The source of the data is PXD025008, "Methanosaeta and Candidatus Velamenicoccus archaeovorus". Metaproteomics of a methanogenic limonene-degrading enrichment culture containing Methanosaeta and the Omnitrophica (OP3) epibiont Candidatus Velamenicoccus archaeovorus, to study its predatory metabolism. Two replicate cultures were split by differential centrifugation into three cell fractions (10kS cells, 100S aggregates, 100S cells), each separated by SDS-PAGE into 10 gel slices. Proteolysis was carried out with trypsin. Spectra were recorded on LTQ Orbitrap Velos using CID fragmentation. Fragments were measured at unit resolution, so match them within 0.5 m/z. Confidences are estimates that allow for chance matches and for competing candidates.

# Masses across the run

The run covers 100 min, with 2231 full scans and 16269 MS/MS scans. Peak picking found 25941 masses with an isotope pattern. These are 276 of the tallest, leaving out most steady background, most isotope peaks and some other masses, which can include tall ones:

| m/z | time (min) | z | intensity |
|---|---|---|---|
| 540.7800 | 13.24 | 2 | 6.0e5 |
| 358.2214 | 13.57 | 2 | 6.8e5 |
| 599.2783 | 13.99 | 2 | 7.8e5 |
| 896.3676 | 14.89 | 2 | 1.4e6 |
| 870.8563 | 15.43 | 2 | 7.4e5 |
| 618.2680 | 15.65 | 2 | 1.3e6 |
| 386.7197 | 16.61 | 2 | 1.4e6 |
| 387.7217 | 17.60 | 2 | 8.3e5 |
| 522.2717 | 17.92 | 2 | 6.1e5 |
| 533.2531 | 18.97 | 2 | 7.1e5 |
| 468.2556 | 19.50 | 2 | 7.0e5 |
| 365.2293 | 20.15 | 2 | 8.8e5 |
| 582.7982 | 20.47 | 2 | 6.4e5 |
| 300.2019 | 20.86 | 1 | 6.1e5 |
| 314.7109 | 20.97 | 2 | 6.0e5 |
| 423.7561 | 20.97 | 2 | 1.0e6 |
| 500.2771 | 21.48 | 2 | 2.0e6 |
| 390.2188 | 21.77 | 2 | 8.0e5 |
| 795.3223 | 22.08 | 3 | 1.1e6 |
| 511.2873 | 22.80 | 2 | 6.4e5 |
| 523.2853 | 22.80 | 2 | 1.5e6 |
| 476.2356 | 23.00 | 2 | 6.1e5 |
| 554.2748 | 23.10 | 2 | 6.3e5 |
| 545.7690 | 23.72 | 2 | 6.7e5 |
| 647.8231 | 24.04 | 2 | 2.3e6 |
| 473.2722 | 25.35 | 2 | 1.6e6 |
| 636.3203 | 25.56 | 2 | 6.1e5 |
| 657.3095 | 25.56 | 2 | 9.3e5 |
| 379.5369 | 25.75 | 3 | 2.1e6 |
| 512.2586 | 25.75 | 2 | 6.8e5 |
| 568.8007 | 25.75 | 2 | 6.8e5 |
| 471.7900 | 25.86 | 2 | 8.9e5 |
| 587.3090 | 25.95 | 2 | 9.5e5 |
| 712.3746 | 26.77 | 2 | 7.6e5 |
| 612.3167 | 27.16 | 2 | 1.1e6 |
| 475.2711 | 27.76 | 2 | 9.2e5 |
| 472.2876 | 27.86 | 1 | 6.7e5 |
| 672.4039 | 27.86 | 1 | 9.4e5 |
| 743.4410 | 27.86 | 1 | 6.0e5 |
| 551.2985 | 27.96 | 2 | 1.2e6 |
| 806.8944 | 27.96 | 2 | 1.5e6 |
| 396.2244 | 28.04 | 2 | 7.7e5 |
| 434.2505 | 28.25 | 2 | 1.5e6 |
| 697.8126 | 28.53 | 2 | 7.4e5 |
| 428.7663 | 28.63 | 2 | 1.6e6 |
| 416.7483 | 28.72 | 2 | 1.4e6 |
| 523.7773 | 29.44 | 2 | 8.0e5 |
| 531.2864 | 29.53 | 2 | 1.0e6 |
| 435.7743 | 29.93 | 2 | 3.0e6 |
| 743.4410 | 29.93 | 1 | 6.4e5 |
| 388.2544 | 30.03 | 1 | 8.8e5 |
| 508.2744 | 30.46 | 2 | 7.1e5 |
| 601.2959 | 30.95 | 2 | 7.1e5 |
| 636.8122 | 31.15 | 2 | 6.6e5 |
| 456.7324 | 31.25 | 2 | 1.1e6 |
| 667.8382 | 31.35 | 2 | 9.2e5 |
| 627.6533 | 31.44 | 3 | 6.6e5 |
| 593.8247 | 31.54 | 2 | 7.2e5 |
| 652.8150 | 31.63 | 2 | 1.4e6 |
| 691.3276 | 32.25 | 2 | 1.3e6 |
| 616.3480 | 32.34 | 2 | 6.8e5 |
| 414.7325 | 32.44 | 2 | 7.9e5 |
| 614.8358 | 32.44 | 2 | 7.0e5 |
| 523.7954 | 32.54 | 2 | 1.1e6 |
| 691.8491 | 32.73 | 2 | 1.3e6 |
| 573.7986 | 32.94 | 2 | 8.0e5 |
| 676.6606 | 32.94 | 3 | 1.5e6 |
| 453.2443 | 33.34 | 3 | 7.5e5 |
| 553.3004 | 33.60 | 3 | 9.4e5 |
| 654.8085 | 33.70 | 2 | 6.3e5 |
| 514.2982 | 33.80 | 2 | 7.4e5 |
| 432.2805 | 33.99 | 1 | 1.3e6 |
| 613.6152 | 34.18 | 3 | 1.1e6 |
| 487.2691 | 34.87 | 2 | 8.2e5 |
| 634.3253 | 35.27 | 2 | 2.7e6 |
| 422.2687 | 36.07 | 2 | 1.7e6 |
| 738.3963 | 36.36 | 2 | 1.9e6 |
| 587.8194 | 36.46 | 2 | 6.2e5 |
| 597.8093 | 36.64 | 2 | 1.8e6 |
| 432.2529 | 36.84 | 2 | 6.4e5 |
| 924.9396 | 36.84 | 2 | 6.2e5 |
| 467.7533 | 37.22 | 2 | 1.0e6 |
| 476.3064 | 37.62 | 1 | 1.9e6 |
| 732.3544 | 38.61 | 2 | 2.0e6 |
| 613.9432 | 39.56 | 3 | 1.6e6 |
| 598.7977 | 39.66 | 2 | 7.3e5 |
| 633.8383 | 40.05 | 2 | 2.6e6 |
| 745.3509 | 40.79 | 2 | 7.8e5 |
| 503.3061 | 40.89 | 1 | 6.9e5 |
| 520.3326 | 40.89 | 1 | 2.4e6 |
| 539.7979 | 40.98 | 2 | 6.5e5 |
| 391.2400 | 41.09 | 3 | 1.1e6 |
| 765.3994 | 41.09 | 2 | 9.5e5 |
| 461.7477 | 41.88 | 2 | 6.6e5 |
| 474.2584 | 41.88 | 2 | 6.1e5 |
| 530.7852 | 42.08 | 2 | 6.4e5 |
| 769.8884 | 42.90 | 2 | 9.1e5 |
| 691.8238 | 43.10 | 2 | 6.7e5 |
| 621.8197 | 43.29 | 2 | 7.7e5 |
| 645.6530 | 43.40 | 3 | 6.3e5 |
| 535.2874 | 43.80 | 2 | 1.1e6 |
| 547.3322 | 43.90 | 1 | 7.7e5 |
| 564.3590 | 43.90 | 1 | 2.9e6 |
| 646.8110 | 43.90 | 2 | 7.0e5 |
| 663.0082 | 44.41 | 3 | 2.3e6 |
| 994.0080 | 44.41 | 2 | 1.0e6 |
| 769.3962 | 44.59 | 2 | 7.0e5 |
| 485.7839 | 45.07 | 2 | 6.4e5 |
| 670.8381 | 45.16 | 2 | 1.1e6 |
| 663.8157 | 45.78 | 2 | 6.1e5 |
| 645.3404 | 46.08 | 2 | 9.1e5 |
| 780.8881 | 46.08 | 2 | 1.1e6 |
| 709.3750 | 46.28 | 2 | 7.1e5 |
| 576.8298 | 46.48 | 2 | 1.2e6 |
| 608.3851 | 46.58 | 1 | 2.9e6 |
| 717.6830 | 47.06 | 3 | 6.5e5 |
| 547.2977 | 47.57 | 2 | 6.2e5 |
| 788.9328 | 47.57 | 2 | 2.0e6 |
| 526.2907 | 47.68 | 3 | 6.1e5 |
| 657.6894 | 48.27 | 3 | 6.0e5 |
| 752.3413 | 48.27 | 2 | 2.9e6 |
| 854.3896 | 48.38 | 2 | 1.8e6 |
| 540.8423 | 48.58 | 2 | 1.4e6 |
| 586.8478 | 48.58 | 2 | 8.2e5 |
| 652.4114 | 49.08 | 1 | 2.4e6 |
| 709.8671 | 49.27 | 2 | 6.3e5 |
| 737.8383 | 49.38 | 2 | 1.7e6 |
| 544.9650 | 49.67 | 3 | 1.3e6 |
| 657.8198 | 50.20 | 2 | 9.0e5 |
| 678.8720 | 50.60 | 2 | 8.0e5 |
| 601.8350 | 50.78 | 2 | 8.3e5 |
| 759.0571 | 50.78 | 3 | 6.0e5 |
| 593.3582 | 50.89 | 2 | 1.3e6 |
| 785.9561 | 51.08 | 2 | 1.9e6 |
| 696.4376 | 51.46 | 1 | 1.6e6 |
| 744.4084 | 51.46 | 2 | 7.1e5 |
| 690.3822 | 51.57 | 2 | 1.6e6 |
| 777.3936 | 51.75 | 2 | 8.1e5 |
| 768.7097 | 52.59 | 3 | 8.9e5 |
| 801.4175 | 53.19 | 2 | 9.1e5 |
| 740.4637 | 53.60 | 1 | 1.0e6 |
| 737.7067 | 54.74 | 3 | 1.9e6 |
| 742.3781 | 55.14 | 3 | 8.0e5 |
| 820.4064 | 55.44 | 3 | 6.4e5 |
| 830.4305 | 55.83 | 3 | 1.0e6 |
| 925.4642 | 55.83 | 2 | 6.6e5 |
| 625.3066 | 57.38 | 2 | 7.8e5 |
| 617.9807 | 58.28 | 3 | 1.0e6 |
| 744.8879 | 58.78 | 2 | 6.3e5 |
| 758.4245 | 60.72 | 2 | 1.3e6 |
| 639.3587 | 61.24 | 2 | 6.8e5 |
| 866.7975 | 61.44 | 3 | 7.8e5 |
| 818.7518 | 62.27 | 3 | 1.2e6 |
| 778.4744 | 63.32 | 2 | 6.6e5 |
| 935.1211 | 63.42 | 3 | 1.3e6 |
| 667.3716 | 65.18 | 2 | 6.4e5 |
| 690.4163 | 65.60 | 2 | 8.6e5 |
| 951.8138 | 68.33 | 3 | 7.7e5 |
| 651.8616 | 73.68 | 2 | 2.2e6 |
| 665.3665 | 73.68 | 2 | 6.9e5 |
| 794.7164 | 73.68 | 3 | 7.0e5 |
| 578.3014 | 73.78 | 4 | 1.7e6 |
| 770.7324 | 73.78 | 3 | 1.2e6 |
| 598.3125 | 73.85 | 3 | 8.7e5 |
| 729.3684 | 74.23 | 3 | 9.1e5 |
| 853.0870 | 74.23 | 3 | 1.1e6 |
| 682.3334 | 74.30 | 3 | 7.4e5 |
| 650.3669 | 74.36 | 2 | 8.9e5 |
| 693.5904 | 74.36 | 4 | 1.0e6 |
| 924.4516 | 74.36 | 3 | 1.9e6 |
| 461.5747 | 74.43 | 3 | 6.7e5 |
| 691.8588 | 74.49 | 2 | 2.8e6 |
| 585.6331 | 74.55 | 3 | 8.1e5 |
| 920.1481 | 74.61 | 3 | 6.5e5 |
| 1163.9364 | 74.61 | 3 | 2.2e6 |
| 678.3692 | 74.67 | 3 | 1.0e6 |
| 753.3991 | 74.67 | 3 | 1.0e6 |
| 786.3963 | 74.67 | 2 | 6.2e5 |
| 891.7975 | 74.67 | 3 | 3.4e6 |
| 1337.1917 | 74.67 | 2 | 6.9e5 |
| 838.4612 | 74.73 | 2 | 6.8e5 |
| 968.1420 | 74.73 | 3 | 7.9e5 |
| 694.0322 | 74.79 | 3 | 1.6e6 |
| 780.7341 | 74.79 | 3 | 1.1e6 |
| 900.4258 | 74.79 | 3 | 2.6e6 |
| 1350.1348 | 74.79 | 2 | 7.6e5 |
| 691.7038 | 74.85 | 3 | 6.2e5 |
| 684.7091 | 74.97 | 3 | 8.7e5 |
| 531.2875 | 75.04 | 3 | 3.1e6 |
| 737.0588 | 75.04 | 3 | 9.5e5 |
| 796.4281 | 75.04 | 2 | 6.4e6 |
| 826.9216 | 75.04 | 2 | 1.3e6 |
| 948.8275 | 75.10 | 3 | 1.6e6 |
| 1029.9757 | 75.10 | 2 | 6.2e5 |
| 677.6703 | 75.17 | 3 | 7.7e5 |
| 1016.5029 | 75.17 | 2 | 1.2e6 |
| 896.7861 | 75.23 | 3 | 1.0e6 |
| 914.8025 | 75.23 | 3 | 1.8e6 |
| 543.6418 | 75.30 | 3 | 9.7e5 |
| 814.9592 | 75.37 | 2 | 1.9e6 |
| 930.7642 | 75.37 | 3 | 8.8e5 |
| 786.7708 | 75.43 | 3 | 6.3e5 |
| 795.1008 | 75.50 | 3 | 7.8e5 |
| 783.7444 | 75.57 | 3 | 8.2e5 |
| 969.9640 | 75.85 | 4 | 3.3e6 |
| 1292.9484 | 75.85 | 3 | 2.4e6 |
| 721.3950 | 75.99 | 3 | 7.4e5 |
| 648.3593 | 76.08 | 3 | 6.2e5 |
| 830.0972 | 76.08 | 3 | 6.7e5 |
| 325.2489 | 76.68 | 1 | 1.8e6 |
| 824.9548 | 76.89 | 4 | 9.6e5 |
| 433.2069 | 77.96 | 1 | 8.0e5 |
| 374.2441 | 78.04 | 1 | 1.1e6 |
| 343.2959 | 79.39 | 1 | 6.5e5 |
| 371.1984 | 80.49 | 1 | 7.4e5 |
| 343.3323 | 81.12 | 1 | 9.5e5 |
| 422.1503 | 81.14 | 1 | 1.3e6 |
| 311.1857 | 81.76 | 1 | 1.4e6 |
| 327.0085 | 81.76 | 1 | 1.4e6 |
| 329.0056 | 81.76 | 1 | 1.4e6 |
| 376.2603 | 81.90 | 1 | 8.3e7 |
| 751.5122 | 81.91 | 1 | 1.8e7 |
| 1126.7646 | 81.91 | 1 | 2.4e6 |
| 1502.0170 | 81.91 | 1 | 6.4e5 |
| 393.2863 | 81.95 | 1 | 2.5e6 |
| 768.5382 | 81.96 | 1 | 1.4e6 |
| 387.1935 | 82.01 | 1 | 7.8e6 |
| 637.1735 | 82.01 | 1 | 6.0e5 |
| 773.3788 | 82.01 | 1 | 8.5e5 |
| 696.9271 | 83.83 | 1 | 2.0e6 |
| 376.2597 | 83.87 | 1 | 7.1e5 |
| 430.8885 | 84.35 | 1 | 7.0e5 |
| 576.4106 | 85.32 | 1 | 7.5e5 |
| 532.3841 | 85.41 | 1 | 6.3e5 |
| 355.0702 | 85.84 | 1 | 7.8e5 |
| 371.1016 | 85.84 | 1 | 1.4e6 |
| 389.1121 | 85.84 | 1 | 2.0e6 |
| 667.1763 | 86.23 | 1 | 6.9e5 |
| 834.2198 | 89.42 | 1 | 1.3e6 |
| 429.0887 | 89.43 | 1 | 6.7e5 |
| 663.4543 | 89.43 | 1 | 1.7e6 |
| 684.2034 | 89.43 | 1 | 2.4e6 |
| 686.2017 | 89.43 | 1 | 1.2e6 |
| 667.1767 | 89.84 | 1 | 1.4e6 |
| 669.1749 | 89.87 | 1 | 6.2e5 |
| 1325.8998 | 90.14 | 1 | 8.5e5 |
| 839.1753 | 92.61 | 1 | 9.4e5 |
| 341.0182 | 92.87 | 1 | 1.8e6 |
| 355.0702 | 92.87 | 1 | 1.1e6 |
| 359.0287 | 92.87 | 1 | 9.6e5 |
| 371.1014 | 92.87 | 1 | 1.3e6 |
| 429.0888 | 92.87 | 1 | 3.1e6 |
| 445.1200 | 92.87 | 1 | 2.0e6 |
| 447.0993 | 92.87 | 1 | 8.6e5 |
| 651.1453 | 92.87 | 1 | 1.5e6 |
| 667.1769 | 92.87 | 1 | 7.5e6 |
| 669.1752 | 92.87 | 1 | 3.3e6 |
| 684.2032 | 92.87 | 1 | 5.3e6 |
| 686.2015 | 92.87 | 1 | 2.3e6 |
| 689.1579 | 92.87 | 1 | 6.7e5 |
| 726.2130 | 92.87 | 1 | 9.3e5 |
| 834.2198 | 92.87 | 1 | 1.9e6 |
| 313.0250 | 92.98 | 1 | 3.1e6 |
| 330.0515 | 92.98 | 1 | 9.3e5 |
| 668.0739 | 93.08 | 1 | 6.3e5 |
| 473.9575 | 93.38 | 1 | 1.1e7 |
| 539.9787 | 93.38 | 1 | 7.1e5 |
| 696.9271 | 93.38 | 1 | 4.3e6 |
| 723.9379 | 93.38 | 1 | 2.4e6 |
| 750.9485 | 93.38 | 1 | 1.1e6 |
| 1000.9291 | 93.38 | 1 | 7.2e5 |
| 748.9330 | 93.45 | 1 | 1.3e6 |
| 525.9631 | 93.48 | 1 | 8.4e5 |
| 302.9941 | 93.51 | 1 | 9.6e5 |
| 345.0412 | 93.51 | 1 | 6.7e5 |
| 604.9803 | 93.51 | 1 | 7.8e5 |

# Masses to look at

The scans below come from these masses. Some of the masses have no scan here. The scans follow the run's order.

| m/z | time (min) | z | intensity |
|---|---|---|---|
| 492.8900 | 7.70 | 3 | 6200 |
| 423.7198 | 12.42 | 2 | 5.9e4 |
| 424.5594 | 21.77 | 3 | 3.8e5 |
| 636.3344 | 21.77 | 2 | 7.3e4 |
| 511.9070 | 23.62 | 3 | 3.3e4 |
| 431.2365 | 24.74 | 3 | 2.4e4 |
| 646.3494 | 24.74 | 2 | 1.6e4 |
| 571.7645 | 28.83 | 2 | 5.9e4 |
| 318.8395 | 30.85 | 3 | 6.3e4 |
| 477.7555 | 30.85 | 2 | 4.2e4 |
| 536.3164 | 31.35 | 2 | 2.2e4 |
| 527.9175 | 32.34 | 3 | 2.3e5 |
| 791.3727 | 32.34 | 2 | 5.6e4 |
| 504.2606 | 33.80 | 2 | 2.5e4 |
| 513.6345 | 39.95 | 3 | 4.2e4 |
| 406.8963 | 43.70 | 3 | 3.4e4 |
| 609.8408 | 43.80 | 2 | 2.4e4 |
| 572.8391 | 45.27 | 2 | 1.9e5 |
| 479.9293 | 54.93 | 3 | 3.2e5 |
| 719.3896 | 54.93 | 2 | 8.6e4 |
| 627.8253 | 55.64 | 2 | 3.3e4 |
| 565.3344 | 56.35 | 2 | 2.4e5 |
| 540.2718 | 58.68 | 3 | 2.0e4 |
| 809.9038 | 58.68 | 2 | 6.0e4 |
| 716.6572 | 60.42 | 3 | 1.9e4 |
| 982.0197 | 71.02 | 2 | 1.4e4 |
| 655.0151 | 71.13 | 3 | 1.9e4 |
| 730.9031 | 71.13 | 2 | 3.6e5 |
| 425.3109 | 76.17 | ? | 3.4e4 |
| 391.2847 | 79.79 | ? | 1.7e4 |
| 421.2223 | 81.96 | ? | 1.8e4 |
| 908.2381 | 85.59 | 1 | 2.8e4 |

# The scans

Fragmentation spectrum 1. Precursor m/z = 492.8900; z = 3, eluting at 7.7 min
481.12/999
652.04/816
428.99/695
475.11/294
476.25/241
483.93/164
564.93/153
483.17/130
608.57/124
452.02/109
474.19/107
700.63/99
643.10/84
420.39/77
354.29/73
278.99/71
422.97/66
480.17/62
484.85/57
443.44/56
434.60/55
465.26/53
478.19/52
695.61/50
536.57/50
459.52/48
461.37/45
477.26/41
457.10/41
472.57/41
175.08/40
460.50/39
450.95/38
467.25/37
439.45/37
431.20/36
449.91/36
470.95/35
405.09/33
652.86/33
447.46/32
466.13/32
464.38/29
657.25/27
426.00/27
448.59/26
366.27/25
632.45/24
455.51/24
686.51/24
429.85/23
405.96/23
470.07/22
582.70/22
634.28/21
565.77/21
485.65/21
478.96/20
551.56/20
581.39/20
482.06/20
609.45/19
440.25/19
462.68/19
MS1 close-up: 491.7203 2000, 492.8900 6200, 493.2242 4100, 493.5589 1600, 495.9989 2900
Call: none found

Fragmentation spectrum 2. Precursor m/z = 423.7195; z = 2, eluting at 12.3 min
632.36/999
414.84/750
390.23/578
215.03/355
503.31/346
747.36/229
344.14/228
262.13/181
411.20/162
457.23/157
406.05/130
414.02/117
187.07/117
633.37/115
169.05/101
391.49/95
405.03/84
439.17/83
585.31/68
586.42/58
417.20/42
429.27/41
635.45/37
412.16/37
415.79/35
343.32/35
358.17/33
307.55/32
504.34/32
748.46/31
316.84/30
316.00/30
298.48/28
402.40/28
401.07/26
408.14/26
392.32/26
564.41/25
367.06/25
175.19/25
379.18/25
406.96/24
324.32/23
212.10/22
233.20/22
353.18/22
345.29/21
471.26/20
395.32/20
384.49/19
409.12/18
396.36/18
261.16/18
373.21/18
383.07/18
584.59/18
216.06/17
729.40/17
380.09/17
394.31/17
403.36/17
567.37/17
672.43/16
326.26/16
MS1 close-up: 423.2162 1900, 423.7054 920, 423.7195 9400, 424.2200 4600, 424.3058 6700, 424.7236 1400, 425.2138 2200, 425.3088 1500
Call: VDEIQSR (99%)
Fragment annotation: y1 at 175.19, a2 at 187.07, b2 at 215.03, y2 at 262.13, b3 at 344.14, y3 at 390.23, parent-H2O++ at 414.84, a4 at 429.27, b4-H2O at 439.17, b4 at 457.23, y4 at 503.31, y4 isotope at 504.34, b5 at 585.31, y5 at 632.36, y5 isotope at 633.37, y6 at 747.36, y6 isotope at 748.46

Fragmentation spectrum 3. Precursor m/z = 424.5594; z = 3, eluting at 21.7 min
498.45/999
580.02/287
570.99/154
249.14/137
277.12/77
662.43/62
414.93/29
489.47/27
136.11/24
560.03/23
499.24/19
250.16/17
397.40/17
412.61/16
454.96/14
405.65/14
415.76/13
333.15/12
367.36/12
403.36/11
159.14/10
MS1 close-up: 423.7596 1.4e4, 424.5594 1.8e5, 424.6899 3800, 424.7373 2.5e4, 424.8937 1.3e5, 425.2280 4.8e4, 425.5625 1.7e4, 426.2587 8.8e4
Call: LYSDKYVQQK (99%)
Fragment annotation: immonium Y at 136.11, a2 at 249.14, b2 at 277.12, y8-H2O++ at 489.47, y8++ at 498.45, y9-H2O++ at 570.99, y9++ at 580.02

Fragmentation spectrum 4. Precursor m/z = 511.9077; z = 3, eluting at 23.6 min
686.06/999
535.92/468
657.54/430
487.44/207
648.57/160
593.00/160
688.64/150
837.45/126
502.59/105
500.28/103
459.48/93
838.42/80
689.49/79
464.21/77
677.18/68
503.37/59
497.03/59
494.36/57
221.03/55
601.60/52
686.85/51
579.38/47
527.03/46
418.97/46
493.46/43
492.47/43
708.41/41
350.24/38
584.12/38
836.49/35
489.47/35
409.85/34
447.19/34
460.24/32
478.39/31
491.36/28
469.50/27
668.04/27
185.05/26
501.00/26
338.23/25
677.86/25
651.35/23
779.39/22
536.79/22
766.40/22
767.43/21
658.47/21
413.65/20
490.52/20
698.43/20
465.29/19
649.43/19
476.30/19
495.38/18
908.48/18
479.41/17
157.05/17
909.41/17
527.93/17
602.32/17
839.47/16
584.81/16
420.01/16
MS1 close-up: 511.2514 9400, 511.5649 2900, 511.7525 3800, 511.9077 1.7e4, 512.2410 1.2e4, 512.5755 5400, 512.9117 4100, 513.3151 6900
Call: YGENPHQEAGLYR (99%)
Fragment annotation: b2 at 221.03, y2 at 338.23, b3 at 350.24, y7++ at 418.97, b4-NH3 at 447.19, b4 at 464.21, b4 isotope at 465.29, y8++ at 487.44, y9++ at 535.92, y5 at 579.38, y10++ at 593.00, y11-H2O++ at 648.57, y11++ at 657.54, y12++ at 686.06, y6 at 708.41, y7 at 836.49

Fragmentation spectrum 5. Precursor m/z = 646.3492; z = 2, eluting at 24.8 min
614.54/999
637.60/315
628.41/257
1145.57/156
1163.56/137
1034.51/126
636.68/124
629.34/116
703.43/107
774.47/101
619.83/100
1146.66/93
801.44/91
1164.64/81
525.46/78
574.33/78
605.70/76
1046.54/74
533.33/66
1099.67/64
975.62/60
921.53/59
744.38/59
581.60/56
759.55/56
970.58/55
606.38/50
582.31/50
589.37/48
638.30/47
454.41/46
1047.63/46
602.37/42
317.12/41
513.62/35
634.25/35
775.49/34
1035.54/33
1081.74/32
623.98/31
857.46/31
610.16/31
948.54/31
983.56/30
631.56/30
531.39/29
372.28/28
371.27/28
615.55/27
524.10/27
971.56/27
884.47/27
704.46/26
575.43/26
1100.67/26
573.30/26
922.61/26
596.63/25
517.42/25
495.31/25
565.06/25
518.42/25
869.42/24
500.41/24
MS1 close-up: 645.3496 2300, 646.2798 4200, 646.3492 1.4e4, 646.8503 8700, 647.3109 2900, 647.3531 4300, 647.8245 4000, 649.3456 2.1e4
Call: KELM[Oxidation]AGLSEAVK (99%)
Fragment annotation: b3 at 371.27, y5 at 533.33, y11++ at 582.31, b5 at 589.37, y6-H2O or b6-H2O at 628.41, parent-H2O++ at 637.60, y7 at 703.43, y7 isotope at 704.46, b7 at 759.55, y8 at 774.47, y8 isotope at 775.49, y9 at 921.53, y9 isotope at 922.61, b9 at 975.62, y10 at 1034.51, y10 isotope at 1035.54, b10 at 1046.54, b10 isotope at 1047.63, b11 at 1145.57, b11 isotope at 1146.66, y11 at 1163.56, y11 isotope at 1164.64

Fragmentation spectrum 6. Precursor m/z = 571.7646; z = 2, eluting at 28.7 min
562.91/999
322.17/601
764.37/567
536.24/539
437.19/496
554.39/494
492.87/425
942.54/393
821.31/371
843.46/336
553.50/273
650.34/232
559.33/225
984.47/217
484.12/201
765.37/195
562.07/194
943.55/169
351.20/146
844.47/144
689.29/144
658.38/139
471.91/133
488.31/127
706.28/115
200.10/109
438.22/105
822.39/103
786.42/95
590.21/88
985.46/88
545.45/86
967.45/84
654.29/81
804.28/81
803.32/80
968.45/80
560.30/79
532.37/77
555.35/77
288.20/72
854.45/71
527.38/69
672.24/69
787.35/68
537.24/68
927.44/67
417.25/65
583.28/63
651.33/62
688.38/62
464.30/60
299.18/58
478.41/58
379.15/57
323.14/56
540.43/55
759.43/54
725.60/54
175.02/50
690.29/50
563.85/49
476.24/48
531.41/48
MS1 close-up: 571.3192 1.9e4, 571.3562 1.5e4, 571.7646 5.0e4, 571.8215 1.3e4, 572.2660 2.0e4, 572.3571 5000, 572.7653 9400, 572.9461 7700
Call: ASGYNNVDFR (99%)
Fragment annotation: y1 at 175.02, y2 at 322.17, a4 at 351.20, b4 at 379.15, y3 at 437.19, y3 isotope at 438.22, y7++ at 464.30, b5-NH3 at 476.24, y8++ at 492.87, y4 at 536.24, y4 isotope at 537.24, parent-H2O++ at 562.91, b6-NH3 at 590.21, y5 at 650.34, y5 isotope at 651.33, b7-H2O at 688.38, b7-NH3 at 689.29, b7-NH3 isotope at 690.29, b7 at 706.28, y6 at 764.37, y6 isotope at 765.37, b8-H2O at 803.32, b8-NH3 at 804.28, b8 at 821.31, b8 isotope at 822.39, y7 at 927.44, y8-NH3 at 967.45, y8 at 984.47, y8 isotope at 985.46

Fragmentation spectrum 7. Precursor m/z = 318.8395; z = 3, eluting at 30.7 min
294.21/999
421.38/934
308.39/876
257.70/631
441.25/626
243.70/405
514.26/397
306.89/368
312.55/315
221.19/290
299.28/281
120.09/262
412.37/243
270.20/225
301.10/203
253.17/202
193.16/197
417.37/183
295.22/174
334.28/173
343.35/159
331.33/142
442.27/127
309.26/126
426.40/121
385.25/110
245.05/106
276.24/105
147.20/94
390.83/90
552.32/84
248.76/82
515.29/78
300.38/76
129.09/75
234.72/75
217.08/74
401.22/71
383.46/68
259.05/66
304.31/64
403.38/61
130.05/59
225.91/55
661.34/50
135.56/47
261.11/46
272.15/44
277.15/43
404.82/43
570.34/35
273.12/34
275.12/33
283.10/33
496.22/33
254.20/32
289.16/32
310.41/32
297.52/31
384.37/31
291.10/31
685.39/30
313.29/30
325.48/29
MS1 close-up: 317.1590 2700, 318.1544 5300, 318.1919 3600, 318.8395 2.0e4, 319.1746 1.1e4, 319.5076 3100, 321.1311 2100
Call: LRDEFFK (99%)
Fragment annotation: immonium F at 120.09, y1 at 147.20, b3++ at 193.16, y3++ at 221.19, b4-H2O++ at 248.76, b2-NH3 at 253.17, b4++ at 257.70, b2 at 270.20, y2-H2O at 276.24, y2 at 294.21, b5++ at 331.33, y5-H2O++ at 334.28, y5++ at 343.35, b3 at 385.25, b6++ at 404.82, y6-H2O++ at 412.37, y6++ at 421.38, y3 at 441.25, y3 isotope at 442.27, b4 at 514.26, b4 isotope at 515.29, y4 at 570.34, b5 at 661.34, y5 at 685.39

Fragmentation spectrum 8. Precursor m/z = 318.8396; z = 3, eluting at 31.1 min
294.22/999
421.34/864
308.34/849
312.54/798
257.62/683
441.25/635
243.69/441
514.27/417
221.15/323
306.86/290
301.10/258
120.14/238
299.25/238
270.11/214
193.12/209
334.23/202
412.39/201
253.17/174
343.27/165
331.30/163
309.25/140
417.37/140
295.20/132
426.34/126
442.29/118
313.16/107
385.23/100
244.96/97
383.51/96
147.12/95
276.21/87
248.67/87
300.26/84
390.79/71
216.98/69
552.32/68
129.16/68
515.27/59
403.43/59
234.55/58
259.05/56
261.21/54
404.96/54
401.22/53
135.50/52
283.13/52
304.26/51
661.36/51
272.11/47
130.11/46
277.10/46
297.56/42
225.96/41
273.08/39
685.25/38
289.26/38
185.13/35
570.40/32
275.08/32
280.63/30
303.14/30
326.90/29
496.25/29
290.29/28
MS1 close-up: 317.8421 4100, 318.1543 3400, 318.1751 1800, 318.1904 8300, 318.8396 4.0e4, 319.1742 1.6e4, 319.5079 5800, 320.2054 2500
Same precursor as scan 7 and at about the same time. Shared peaks include that scan's y1, y2, y3, y3++, y4, y5, y5++ and y6++.
Call: LRDEFFK (99%)
Fragment annotation: immonium F at 120.14, y1 at 147.12, b3++ at 193.12, y3++ at 221.15, b4-H2O++ at 248.67, b2-NH3 at 253.17, b4++ at 257.62, b2 at 270.11, y2-H2O at 276.21, y2 at 294.22, parent-H2O+++ at 313.16, b5++ at 331.30, y5++ at 343.27, b3 at 385.23, y6-H2O++ at 412.39, y6++ at 421.34, y3 at 441.25, y3 isotope at 442.29, b4 at 514.27, b4 isotope at 515.27, y4 at 570.40, b5 at 661.36, y5 at 685.25

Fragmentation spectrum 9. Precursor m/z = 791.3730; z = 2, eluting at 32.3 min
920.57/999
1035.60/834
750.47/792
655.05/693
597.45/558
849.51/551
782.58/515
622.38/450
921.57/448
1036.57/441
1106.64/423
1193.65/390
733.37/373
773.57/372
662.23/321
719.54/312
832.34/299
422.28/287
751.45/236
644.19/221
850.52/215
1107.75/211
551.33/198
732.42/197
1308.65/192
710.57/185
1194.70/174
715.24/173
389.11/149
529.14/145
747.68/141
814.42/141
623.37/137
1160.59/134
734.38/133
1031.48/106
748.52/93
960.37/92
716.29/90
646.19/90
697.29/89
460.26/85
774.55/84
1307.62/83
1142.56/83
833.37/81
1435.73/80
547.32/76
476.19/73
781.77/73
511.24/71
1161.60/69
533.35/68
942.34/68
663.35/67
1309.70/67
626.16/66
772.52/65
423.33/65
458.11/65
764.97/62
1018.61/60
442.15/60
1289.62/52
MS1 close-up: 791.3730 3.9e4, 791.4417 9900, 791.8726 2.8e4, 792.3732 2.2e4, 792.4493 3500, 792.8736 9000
Call: SGEDSADAVQAEFKK (99%)
Fragment annotation: b4 at 389.11, y3 at 422.28, y3 isotope at 423.33, b5-H2O at 458.11, b5 at 476.19, b6-H2O at 529.14, y4-H2O at 533.35, b6 at 547.32, y4 at 551.33, y11++ at 597.45, y5 at 622.38, y5 isotope at 623.37, b7-H2O at 644.19, y12++ at 655.05, b7 at 662.23, b7 isotope at 663.35, b8-H2O at 715.24, b8-H2O isotope at 716.29, y13++ at 719.54, y6-H2O at 732.42, b8 at 733.37, b8 isotope at 734.38, y6 at 750.47, y6 isotope at 751.45, parent-H2O++ at 782.58, b9-H2O at 814.42, b9 at 832.34, b9 isotope at 833.37, y7 at 849.51, y7 isotope at 850.52, y8 at 920.57, y8 isotope at 921.57, b10-H2O at 942.34, b10 at 960.37, y9-NH3 at 1018.61, b11 at 1031.48, y9 at 1035.60, y9 isotope at 1036.57, y10 at 1106.64, y10 isotope at 1107.75, b12-H2O at 1142.56, b12 at 1160.59, b12 isotope at 1161.60, y11 at 1193.65, y11 isotope at 1194.70, b13-H2O at 1289.62, b13 at 1307.62, y12 at 1308.65, y12 isotope at 1309.70, b14 at 1435.73

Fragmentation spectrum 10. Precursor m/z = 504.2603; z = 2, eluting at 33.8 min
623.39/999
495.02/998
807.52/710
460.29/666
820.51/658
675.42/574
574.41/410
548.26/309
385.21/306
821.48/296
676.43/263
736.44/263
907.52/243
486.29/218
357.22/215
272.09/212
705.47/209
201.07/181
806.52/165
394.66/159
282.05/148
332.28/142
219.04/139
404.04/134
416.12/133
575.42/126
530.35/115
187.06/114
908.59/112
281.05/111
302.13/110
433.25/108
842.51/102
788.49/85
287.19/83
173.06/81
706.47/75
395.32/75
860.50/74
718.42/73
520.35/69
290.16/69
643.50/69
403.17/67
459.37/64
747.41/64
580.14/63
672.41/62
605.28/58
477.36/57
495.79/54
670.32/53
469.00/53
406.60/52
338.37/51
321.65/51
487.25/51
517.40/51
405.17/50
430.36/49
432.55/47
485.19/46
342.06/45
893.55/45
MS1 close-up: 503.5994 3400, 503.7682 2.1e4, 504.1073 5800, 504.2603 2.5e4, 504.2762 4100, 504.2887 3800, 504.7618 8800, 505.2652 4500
Call: AEALYGIDR (99%)
Fragment annotation: a2 at 173.06, b2 at 201.07, b3 at 272.09, y2 at 290.16, a4 at 357.22, b4 at 385.21, y3 at 403.17, y4 at 460.29, parent-H2O++ at 495.02, a5 at 520.35, b5-H2O at 530.35, b5 at 548.26, y5 at 623.39, y6 at 736.44, y7 at 807.52

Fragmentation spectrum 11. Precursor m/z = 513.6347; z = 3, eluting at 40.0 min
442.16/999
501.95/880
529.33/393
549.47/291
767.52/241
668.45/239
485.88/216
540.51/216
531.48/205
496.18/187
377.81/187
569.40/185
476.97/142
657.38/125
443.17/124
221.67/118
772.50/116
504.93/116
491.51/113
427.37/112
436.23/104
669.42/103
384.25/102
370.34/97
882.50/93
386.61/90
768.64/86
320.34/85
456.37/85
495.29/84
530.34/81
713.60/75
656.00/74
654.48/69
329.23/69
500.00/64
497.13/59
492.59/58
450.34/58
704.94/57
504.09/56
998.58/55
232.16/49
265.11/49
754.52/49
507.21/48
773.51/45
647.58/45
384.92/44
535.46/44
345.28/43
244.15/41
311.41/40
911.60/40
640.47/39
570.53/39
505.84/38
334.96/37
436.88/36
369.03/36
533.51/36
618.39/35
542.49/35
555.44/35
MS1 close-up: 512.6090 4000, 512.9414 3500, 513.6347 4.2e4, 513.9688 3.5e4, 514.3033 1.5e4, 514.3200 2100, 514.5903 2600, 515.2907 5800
Call: IDKVIVVDQSPIGR (99%)
Fragment annotation: y4++ at 221.67, y2 at 232.16, y3 at 345.28, y7-H2O++ at 377.81, b7++ at 384.25, y7++ at 386.61, y8-H2O++ at 427.37, y8++ at 436.23, y4 or b8++ at 442.16, b4 at 456.37, y9-H2O++ at 476.97, y9++ at 485.88, y5 at 529.33, y5 isotope at 530.34, b10-H2O++ at 540.51, y10++ at 542.49, b10++ at 549.47, b5 at 569.40, b5 isotope at 570.53, b12++ at 654.48, y12++ at 656.00, y6 at 657.38, b6 at 668.45, b6 isotope at 669.42, y13++ at 713.60, b7 at 767.52, b7 isotope at 768.64, y7 at 772.50, y7 isotope at 773.51, b8 at 882.50

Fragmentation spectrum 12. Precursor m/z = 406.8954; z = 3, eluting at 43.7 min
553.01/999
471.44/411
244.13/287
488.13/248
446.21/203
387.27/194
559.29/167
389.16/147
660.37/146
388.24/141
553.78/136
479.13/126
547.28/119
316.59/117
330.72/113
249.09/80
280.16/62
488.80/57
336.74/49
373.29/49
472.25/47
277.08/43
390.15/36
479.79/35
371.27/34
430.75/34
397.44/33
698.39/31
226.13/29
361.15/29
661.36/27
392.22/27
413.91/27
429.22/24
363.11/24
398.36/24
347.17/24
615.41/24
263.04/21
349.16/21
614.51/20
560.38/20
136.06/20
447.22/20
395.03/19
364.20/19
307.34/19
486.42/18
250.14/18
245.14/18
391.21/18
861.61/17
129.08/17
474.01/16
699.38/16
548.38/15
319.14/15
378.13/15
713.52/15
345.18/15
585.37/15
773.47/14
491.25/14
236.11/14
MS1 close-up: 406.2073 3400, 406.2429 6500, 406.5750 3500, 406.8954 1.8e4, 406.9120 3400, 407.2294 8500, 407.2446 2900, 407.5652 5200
Call: DFKGVLLSDPK (98%)
Fragment annotation: y2-H2O at 226.13, y2 at 244.13, b2 at 263.04, y5++ at 280.16, b6++ at 330.72, y6++ at 336.74, b7++ at 387.27, y4-NH3 at 429.22, b8++ at 430.75, y4 at 446.21, y4 isotope at 447.22, y9++ or b9-H2O++ at 479.13, b9++ at 488.13, b5 at 547.28, b5 isotope at 548.38, y5 at 559.29, y5 isotope at 560.38, b6 at 660.37, b6 isotope at 661.36, b7 at 773.47

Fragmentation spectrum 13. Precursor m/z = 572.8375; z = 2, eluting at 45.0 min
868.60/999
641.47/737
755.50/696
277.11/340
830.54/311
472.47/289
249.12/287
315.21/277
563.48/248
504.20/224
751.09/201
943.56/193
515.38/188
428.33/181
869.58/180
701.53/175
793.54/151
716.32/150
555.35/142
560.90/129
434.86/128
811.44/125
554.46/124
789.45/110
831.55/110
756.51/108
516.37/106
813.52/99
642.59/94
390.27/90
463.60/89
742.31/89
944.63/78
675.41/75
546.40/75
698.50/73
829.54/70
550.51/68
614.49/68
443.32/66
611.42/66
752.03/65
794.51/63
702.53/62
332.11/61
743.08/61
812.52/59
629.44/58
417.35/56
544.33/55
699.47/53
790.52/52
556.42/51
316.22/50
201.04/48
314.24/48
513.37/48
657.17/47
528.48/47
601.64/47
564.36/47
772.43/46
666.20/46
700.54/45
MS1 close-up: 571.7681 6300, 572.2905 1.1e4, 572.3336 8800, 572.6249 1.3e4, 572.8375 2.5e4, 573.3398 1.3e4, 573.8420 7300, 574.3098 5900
Call: SLIESVSIPAK isolated at M+1 (99%)
Fragment annotation: b3 at 314.24, y3 at 315.21, y4 at 428.33, b4 at 443.32, y9++ at 472.47, y5 at 515.38, parent-H2O++ at 563.48, b6-H2O at 611.42, y6 at 614.49, b6 at 629.44, b7-H2O at 698.50, y7 at 701.53, y7 isotope at 702.53, b7 at 716.32, b8-H2O at 811.44, y8-NH3 at 813.52, b8 at 829.54, y8 at 830.54, y8 isotope at 831.55, y9 at 943.56, y9 isotope at 944.63

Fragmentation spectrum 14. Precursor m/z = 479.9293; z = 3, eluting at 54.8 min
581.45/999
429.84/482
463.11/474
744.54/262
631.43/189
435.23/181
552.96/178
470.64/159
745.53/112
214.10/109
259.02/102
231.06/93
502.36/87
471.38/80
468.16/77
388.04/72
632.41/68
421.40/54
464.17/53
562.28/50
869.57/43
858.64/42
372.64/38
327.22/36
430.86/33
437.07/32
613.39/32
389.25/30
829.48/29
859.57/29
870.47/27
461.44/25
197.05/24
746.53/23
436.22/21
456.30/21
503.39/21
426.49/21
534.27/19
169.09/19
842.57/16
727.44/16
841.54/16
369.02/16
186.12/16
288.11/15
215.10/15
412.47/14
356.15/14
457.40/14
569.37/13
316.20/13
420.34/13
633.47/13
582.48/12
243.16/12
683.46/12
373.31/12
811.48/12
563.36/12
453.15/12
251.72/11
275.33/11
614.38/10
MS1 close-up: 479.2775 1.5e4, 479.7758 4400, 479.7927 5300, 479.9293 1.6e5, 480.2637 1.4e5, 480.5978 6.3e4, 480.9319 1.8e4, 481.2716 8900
Call: EFGFVNLELNKK (99%)
Fragment annotation: b2-H2O at 259.02, y7++ at 429.84, b4-H2O at 463.11, b4-H2O isotope at 464.17, y8-H2O++ or y8-NH3++ at 470.64, y4 at 502.36, y4 isotope at 503.39, y9++ at 552.96, b5-H2O at 562.28, b5-H2O isotope at 563.36, y10++ at 581.45, y5-H2O at 613.39, y5-H2O isotope at 614.38, y5 at 631.43, y5 isotope at 632.41, y6 at 744.54, y6 isotope at 745.53, y7 at 858.64, y7 isotope at 859.57

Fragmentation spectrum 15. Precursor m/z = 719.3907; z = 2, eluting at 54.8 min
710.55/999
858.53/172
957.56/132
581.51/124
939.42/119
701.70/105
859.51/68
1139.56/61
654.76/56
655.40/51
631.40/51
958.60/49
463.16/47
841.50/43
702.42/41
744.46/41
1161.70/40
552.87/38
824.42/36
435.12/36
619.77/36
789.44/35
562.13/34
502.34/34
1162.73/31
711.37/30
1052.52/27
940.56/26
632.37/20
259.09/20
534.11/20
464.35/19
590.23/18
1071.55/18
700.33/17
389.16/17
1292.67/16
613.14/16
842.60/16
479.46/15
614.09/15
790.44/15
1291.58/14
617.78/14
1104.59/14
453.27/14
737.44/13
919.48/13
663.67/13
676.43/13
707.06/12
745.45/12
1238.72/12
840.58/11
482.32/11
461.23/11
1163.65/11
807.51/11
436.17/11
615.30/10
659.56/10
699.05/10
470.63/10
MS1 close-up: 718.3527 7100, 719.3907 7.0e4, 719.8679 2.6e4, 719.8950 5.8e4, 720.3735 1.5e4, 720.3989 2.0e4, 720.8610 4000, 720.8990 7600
The same neutral mass as scan 14, at another charge and at about the same time. Recurring here: that scan's y4, y5, y6, y7, y9++ and y10++.
Call: EFGFVNLELNKK (99%)
Fragment annotation: b2-H2O at 259.09, b4-H2O at 463.16, b4-H2O isotope at 464.35, y4 at 502.34, y9++ at 552.87, b5-H2O at 562.13, y10++ at 581.51, y5 at 631.40, y5 isotope at 632.37, parent-H2O++ at 710.55, y6 at 744.46, y6 isotope at 745.45, b7-H2O at 789.44, y7-NH3 at 841.50, y7-NH3 isotope at 842.60, y7 at 858.53, y7 isotope at 859.51, y8 at 957.56, y8 isotope at 958.60, y10 at 1161.70, y10 isotope at 1162.73

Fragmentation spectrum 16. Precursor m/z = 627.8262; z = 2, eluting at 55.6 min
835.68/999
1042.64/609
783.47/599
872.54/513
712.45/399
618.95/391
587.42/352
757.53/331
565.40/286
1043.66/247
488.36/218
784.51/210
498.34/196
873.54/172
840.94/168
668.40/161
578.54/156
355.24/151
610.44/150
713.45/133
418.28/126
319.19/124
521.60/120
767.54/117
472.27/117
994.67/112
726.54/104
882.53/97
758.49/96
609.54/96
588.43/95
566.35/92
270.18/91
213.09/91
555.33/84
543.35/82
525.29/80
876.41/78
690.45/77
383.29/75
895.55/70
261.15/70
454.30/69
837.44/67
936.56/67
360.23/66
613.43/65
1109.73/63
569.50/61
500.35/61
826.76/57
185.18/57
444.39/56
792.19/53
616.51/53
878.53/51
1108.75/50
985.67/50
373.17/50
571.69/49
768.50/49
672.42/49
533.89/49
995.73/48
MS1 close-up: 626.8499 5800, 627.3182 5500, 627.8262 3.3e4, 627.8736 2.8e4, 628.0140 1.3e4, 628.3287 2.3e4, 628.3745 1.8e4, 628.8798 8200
Call: LGSDVAFFVSGR (99%)
Fragment annotation: y3 at 319.19, b4-H2O at 355.24, b4 at 373.17, y7-H2O++ at 383.29, y4 at 418.28, a5 at 444.39, b5-H2O at 454.30, b5 at 472.27, b6-H2O at 525.29, b6 at 543.35, y5 at 565.40, y5 isotope at 566.35, parent-H2O++ at 618.95, b7-H2O at 672.42, b7 at 690.45, y6 at 712.45, y6 isotope at 713.45, y7 at 783.47, y7 isotope at 784.51, b8 at 837.44, y8 at 882.53, b9 at 936.56

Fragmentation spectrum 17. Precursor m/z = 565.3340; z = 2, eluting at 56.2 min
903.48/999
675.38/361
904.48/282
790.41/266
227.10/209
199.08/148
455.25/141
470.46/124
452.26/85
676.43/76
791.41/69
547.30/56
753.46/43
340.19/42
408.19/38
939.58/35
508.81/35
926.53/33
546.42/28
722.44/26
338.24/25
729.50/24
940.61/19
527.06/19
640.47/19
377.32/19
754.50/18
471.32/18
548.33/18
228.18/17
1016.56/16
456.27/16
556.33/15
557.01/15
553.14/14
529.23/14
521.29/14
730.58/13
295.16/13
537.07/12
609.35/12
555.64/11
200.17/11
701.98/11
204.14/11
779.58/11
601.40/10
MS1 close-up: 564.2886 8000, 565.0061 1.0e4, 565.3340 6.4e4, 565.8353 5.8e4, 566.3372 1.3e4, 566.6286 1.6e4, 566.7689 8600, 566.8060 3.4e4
Call: IIIDPGIGFGK (99%)
Fragment annotation: a2 at 199.08, y2 at 204.14, b2 at 227.10, y7++ at 338.24, b3 at 340.19, y4 at 408.19, y9++ at 452.26, b4 at 455.25, b4 isotope at 456.27, y10++ at 508.81, b6 at 609.35, y7 at 675.38, y7 isotope at 676.43, b7 at 722.44, y8 at 790.41, y8 isotope at 791.41, y9 at 903.48, y9 isotope at 904.48, b9 at 926.53

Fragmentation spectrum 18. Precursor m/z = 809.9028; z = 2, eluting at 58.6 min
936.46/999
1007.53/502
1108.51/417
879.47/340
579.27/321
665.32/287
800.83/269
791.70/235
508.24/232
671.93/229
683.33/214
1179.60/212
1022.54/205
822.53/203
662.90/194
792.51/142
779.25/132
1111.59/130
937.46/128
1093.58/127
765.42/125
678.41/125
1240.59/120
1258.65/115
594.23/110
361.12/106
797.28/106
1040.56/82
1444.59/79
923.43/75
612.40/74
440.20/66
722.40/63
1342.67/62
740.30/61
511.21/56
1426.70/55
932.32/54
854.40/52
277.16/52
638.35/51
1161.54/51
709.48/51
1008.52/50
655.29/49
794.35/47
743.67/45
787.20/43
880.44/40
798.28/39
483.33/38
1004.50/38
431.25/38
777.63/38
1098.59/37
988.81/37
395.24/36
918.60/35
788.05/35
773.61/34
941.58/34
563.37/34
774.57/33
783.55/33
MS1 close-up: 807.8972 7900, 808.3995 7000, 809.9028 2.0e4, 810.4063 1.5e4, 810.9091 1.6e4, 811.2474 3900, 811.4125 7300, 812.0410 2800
Call: YLYATAGGGSVAFWR (99%)
Fragment annotation: b2 at 277.16, y2 at 361.12, y8-H2O++ at 431.25, b3 at 440.20, a4 at 483.33, y3 at 508.24, b4 at 511.21, y4 at 579.27, b5-H2O at 594.23, b5 at 612.40, a6 at 655.29, y13-H2O++ at 662.90, b6-H2O at 665.32, y13++ at 671.93, y5 at 678.41, b6 at 683.33, b7-H2O at 722.40, b7 at 740.30, y6 at 765.42, b8 at 797.28, b8 isotope at 798.28, parent-H2O++ at 800.83, y7 at 822.53, b9 at 854.40, y8 at 879.47, y8 isotope at 880.44, y9-H2O at 918.60, b10-H2O at 923.43, y9 at 936.46, y9 isotope at 937.46, b10 at 941.58, y10 at 1007.53, y10 isotope at 1008.52, b11-H2O at 1022.54, b11 at 1040.56, b12-H2O at 1093.58, y11 at 1108.51, b12 at 1111.59, y12-H2O at 1161.54, y12 at 1179.60, b13-H2O at 1240.59, b13 at 1258.65, y13 at 1342.67, b14-H2O at 1426.70, b14 at 1444.59

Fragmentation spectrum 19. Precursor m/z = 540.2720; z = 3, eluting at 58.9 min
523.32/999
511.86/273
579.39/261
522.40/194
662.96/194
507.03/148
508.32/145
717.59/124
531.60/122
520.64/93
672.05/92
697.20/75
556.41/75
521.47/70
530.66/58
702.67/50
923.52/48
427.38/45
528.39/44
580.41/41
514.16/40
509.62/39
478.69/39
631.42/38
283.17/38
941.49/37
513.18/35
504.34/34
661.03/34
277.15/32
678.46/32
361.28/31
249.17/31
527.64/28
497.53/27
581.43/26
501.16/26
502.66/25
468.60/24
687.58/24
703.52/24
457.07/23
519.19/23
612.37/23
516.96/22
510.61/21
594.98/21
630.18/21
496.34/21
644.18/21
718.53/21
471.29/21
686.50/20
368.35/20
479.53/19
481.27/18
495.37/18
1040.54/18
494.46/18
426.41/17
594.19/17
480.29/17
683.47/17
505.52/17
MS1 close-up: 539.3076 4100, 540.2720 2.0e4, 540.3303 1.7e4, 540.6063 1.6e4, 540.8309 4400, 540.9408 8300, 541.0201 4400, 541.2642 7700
Same neutral mass as scan 18, in a different charge state and at about the same time. Recurring here: that scan's b5, b10, b11, y2, y3, y4, y5 and y13++.
Call: YLYATAGGGSVAFWR (99%)
Fragment annotation: a2 at 249.17, b2 at 277.15, y2 at 361.28, y10++ at 504.34, y3 at 508.32, b11-H2O++ at 511.86, b11++ at 520.64, y4 at 579.39, y4 isotope at 580.41, b5 at 612.37, y13-H2O++ at 662.96, y13++ at 672.05, y5 at 678.46, b10 at 941.49, b11 at 1040.54

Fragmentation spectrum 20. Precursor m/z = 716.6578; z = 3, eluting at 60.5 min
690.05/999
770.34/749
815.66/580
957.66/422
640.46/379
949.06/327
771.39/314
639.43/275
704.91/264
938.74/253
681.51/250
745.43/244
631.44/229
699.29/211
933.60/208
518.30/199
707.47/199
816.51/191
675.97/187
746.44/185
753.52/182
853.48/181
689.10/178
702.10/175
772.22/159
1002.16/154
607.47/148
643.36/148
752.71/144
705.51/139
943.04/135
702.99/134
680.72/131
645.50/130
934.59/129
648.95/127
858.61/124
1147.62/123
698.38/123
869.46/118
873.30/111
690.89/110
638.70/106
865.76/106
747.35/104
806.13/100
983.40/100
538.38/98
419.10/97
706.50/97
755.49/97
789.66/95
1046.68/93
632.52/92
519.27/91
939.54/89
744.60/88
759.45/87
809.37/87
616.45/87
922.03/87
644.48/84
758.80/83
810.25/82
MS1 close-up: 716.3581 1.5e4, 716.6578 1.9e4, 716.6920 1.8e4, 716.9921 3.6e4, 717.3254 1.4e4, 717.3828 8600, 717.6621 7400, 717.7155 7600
Call: SFAETHLSYENVMTDFEK (99%)
Fragment annotation: y4 or y13+++ at 538.38, y5 at 639.43, b11++ at 640.46, b12++ at 690.05, b13++ at 755.49, y6 at 770.34, y6 isotope at 771.39, b14++ at 806.13, y7 at 869.46, b8 at 873.30, y15++ at 922.03, y16++ at 957.66, y8 at 983.40

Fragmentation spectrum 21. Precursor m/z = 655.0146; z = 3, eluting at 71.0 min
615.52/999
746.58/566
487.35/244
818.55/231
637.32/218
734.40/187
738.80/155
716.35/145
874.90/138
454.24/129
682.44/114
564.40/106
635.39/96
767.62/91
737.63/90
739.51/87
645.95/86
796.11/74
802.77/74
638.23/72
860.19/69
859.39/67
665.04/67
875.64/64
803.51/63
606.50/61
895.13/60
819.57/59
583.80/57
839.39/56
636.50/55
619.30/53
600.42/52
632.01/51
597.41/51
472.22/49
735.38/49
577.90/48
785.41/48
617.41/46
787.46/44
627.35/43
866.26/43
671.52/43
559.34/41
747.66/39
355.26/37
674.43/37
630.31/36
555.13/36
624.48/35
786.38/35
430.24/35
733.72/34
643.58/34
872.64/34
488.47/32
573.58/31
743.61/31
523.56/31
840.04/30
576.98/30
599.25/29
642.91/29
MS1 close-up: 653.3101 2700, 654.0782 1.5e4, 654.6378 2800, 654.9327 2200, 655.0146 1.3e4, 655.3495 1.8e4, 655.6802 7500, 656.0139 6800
Call: DVASVYVPNTVM[Oxidation]ALGALAR (99%)
Fragment annotation: y4 at 430.24, b5-H2O at 454.24, b5 at 472.22, y5 at 487.35, y5 isotope at 488.47, b11-H2O++ at 564.40, y6 at 600.42, y12++ at 615.52, b6 at 635.39, y7 at 671.52, b13++ at 682.44, b7-H2O at 716.35, b7 at 734.40, b7 isotope at 735.38, y14-H2O++ at 737.63, b14++ at 738.80, y14++ at 746.58, b15++ at 767.62, y8 at 818.55, y8 isotope at 819.57, y17++ at 874.90

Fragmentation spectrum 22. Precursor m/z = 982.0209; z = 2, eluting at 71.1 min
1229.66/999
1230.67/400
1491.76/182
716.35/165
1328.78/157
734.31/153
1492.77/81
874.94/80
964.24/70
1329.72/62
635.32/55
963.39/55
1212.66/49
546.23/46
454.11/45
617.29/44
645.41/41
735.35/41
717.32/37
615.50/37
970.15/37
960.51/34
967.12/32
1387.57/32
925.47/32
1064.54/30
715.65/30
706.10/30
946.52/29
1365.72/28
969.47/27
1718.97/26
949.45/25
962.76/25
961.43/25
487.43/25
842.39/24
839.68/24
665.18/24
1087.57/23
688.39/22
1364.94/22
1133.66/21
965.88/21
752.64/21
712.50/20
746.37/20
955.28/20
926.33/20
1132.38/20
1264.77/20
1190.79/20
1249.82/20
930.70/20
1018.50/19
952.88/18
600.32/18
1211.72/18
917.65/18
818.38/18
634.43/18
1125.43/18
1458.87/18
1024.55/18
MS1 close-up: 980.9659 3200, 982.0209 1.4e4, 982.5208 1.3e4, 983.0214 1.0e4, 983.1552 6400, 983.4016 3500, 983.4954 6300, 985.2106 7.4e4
Same neutral mass as scan 21, at another charge and at about the same time. Shared peaks include scan 21's b6, b7, y5, y6, y8, y12++, y14++ and y17++.
Call: DVASVYVPNTVM[Oxidation]ALGALAR (99%)
Fragment annotation: y5 at 487.43, y6 at 600.32, y12++ at 615.50, b6-H2O at 617.29, b6 at 635.32, b7-H2O at 716.35, b7 at 734.31, b7 isotope at 735.35, y14++ at 746.37, y8 at 818.38, y16++ at 839.68, y17++ at 874.94, y12-H2O at 1211.72, y12-NH3 at 1212.66, y12 at 1229.66, y12 isotope at 1230.67, y13 at 1328.78, y13 isotope at 1329.72, y14 at 1491.76, y14 isotope at 1492.77

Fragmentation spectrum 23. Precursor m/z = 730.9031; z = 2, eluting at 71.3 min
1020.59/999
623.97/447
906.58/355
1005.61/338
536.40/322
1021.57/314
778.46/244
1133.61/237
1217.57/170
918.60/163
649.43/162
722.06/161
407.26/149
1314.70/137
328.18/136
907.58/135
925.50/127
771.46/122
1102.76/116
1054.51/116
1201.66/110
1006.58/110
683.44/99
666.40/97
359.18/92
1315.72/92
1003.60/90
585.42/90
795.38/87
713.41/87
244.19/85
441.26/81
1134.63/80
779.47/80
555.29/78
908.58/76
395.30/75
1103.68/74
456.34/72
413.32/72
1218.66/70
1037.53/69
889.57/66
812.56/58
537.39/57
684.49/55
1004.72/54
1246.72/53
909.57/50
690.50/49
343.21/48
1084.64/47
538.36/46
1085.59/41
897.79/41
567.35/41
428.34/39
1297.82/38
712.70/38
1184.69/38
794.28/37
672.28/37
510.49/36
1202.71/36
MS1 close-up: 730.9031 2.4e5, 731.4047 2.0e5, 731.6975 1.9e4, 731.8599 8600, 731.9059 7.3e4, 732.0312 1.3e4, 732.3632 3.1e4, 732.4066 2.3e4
Call: LDNLSFSVLLDPK (99%)
Fragment annotation: y2 at 244.19, b3 at 343.21, y3 at 359.18, a4 at 428.34, b4 at 456.34, y5-H2O at 567.35, y5 at 585.42, y6-H2O at 666.40, b6-H2O at 672.28, b6 at 690.50, parent-H2O++ at 722.06, y7 at 771.46, y8 at 918.60, y9 at 1005.61, y9 isotope at 1006.58, b10-H2O at 1084.64, b10 at 1102.76, b10 isotope at 1103.68, b11 at 1217.57, b11 isotope at 1218.66, b12-NH3 at 1297.82, b12 at 1314.70, b12 isotope at 1315.72

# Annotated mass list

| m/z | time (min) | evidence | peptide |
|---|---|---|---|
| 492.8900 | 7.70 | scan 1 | unknown |
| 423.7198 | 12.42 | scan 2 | VDEIQSR |
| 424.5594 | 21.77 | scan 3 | LYSDKYVQQK |
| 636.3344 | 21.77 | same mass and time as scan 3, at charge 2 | LYSDKYVQQK |
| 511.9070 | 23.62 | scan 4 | YGENPHQEAGLYR |
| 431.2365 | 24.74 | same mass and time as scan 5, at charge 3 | KELM[Oxidation]AGLSEAVK |
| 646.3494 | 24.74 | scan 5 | KELM[Oxidation]AGLSEAVK |
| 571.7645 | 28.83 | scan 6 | ASGYNNVDFR |
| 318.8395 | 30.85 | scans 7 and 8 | LRDEFFK |
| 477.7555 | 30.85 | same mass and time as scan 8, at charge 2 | LRDEFFK |
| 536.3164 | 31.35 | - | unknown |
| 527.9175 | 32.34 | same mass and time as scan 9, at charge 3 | SGEDSADAVQAEFKK |
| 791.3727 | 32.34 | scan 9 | SGEDSADAVQAEFKK |
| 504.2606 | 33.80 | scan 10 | AEALYGIDR |
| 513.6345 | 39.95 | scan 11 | IDKVIVVDQSPIGR |
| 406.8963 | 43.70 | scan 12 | DFKGVLLSDPK |
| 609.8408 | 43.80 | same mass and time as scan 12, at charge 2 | DFKGVLLSDPK |
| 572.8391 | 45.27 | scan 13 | SLIESVSIPAK isolated at M+1 |
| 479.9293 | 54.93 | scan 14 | EFGFVNLELNKK |
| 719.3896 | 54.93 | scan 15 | EFGFVNLELNKK |
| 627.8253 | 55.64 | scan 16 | LGSDVAFFVSGR |
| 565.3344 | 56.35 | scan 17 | IIIDPGIGFGK |
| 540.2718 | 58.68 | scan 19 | YLYATAGGGSVAFWR |
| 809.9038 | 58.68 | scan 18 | YLYATAGGGSVAFWR |
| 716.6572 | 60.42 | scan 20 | SFAETHLSYENVMTDFEK |
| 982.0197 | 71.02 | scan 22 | DVASVYVPNTVM[Oxidation]ALGALAR |
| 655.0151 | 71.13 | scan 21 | DVASVYVPNTVM[Oxidation]ALGALAR |
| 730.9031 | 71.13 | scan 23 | LDNLSFSVLLDPK |
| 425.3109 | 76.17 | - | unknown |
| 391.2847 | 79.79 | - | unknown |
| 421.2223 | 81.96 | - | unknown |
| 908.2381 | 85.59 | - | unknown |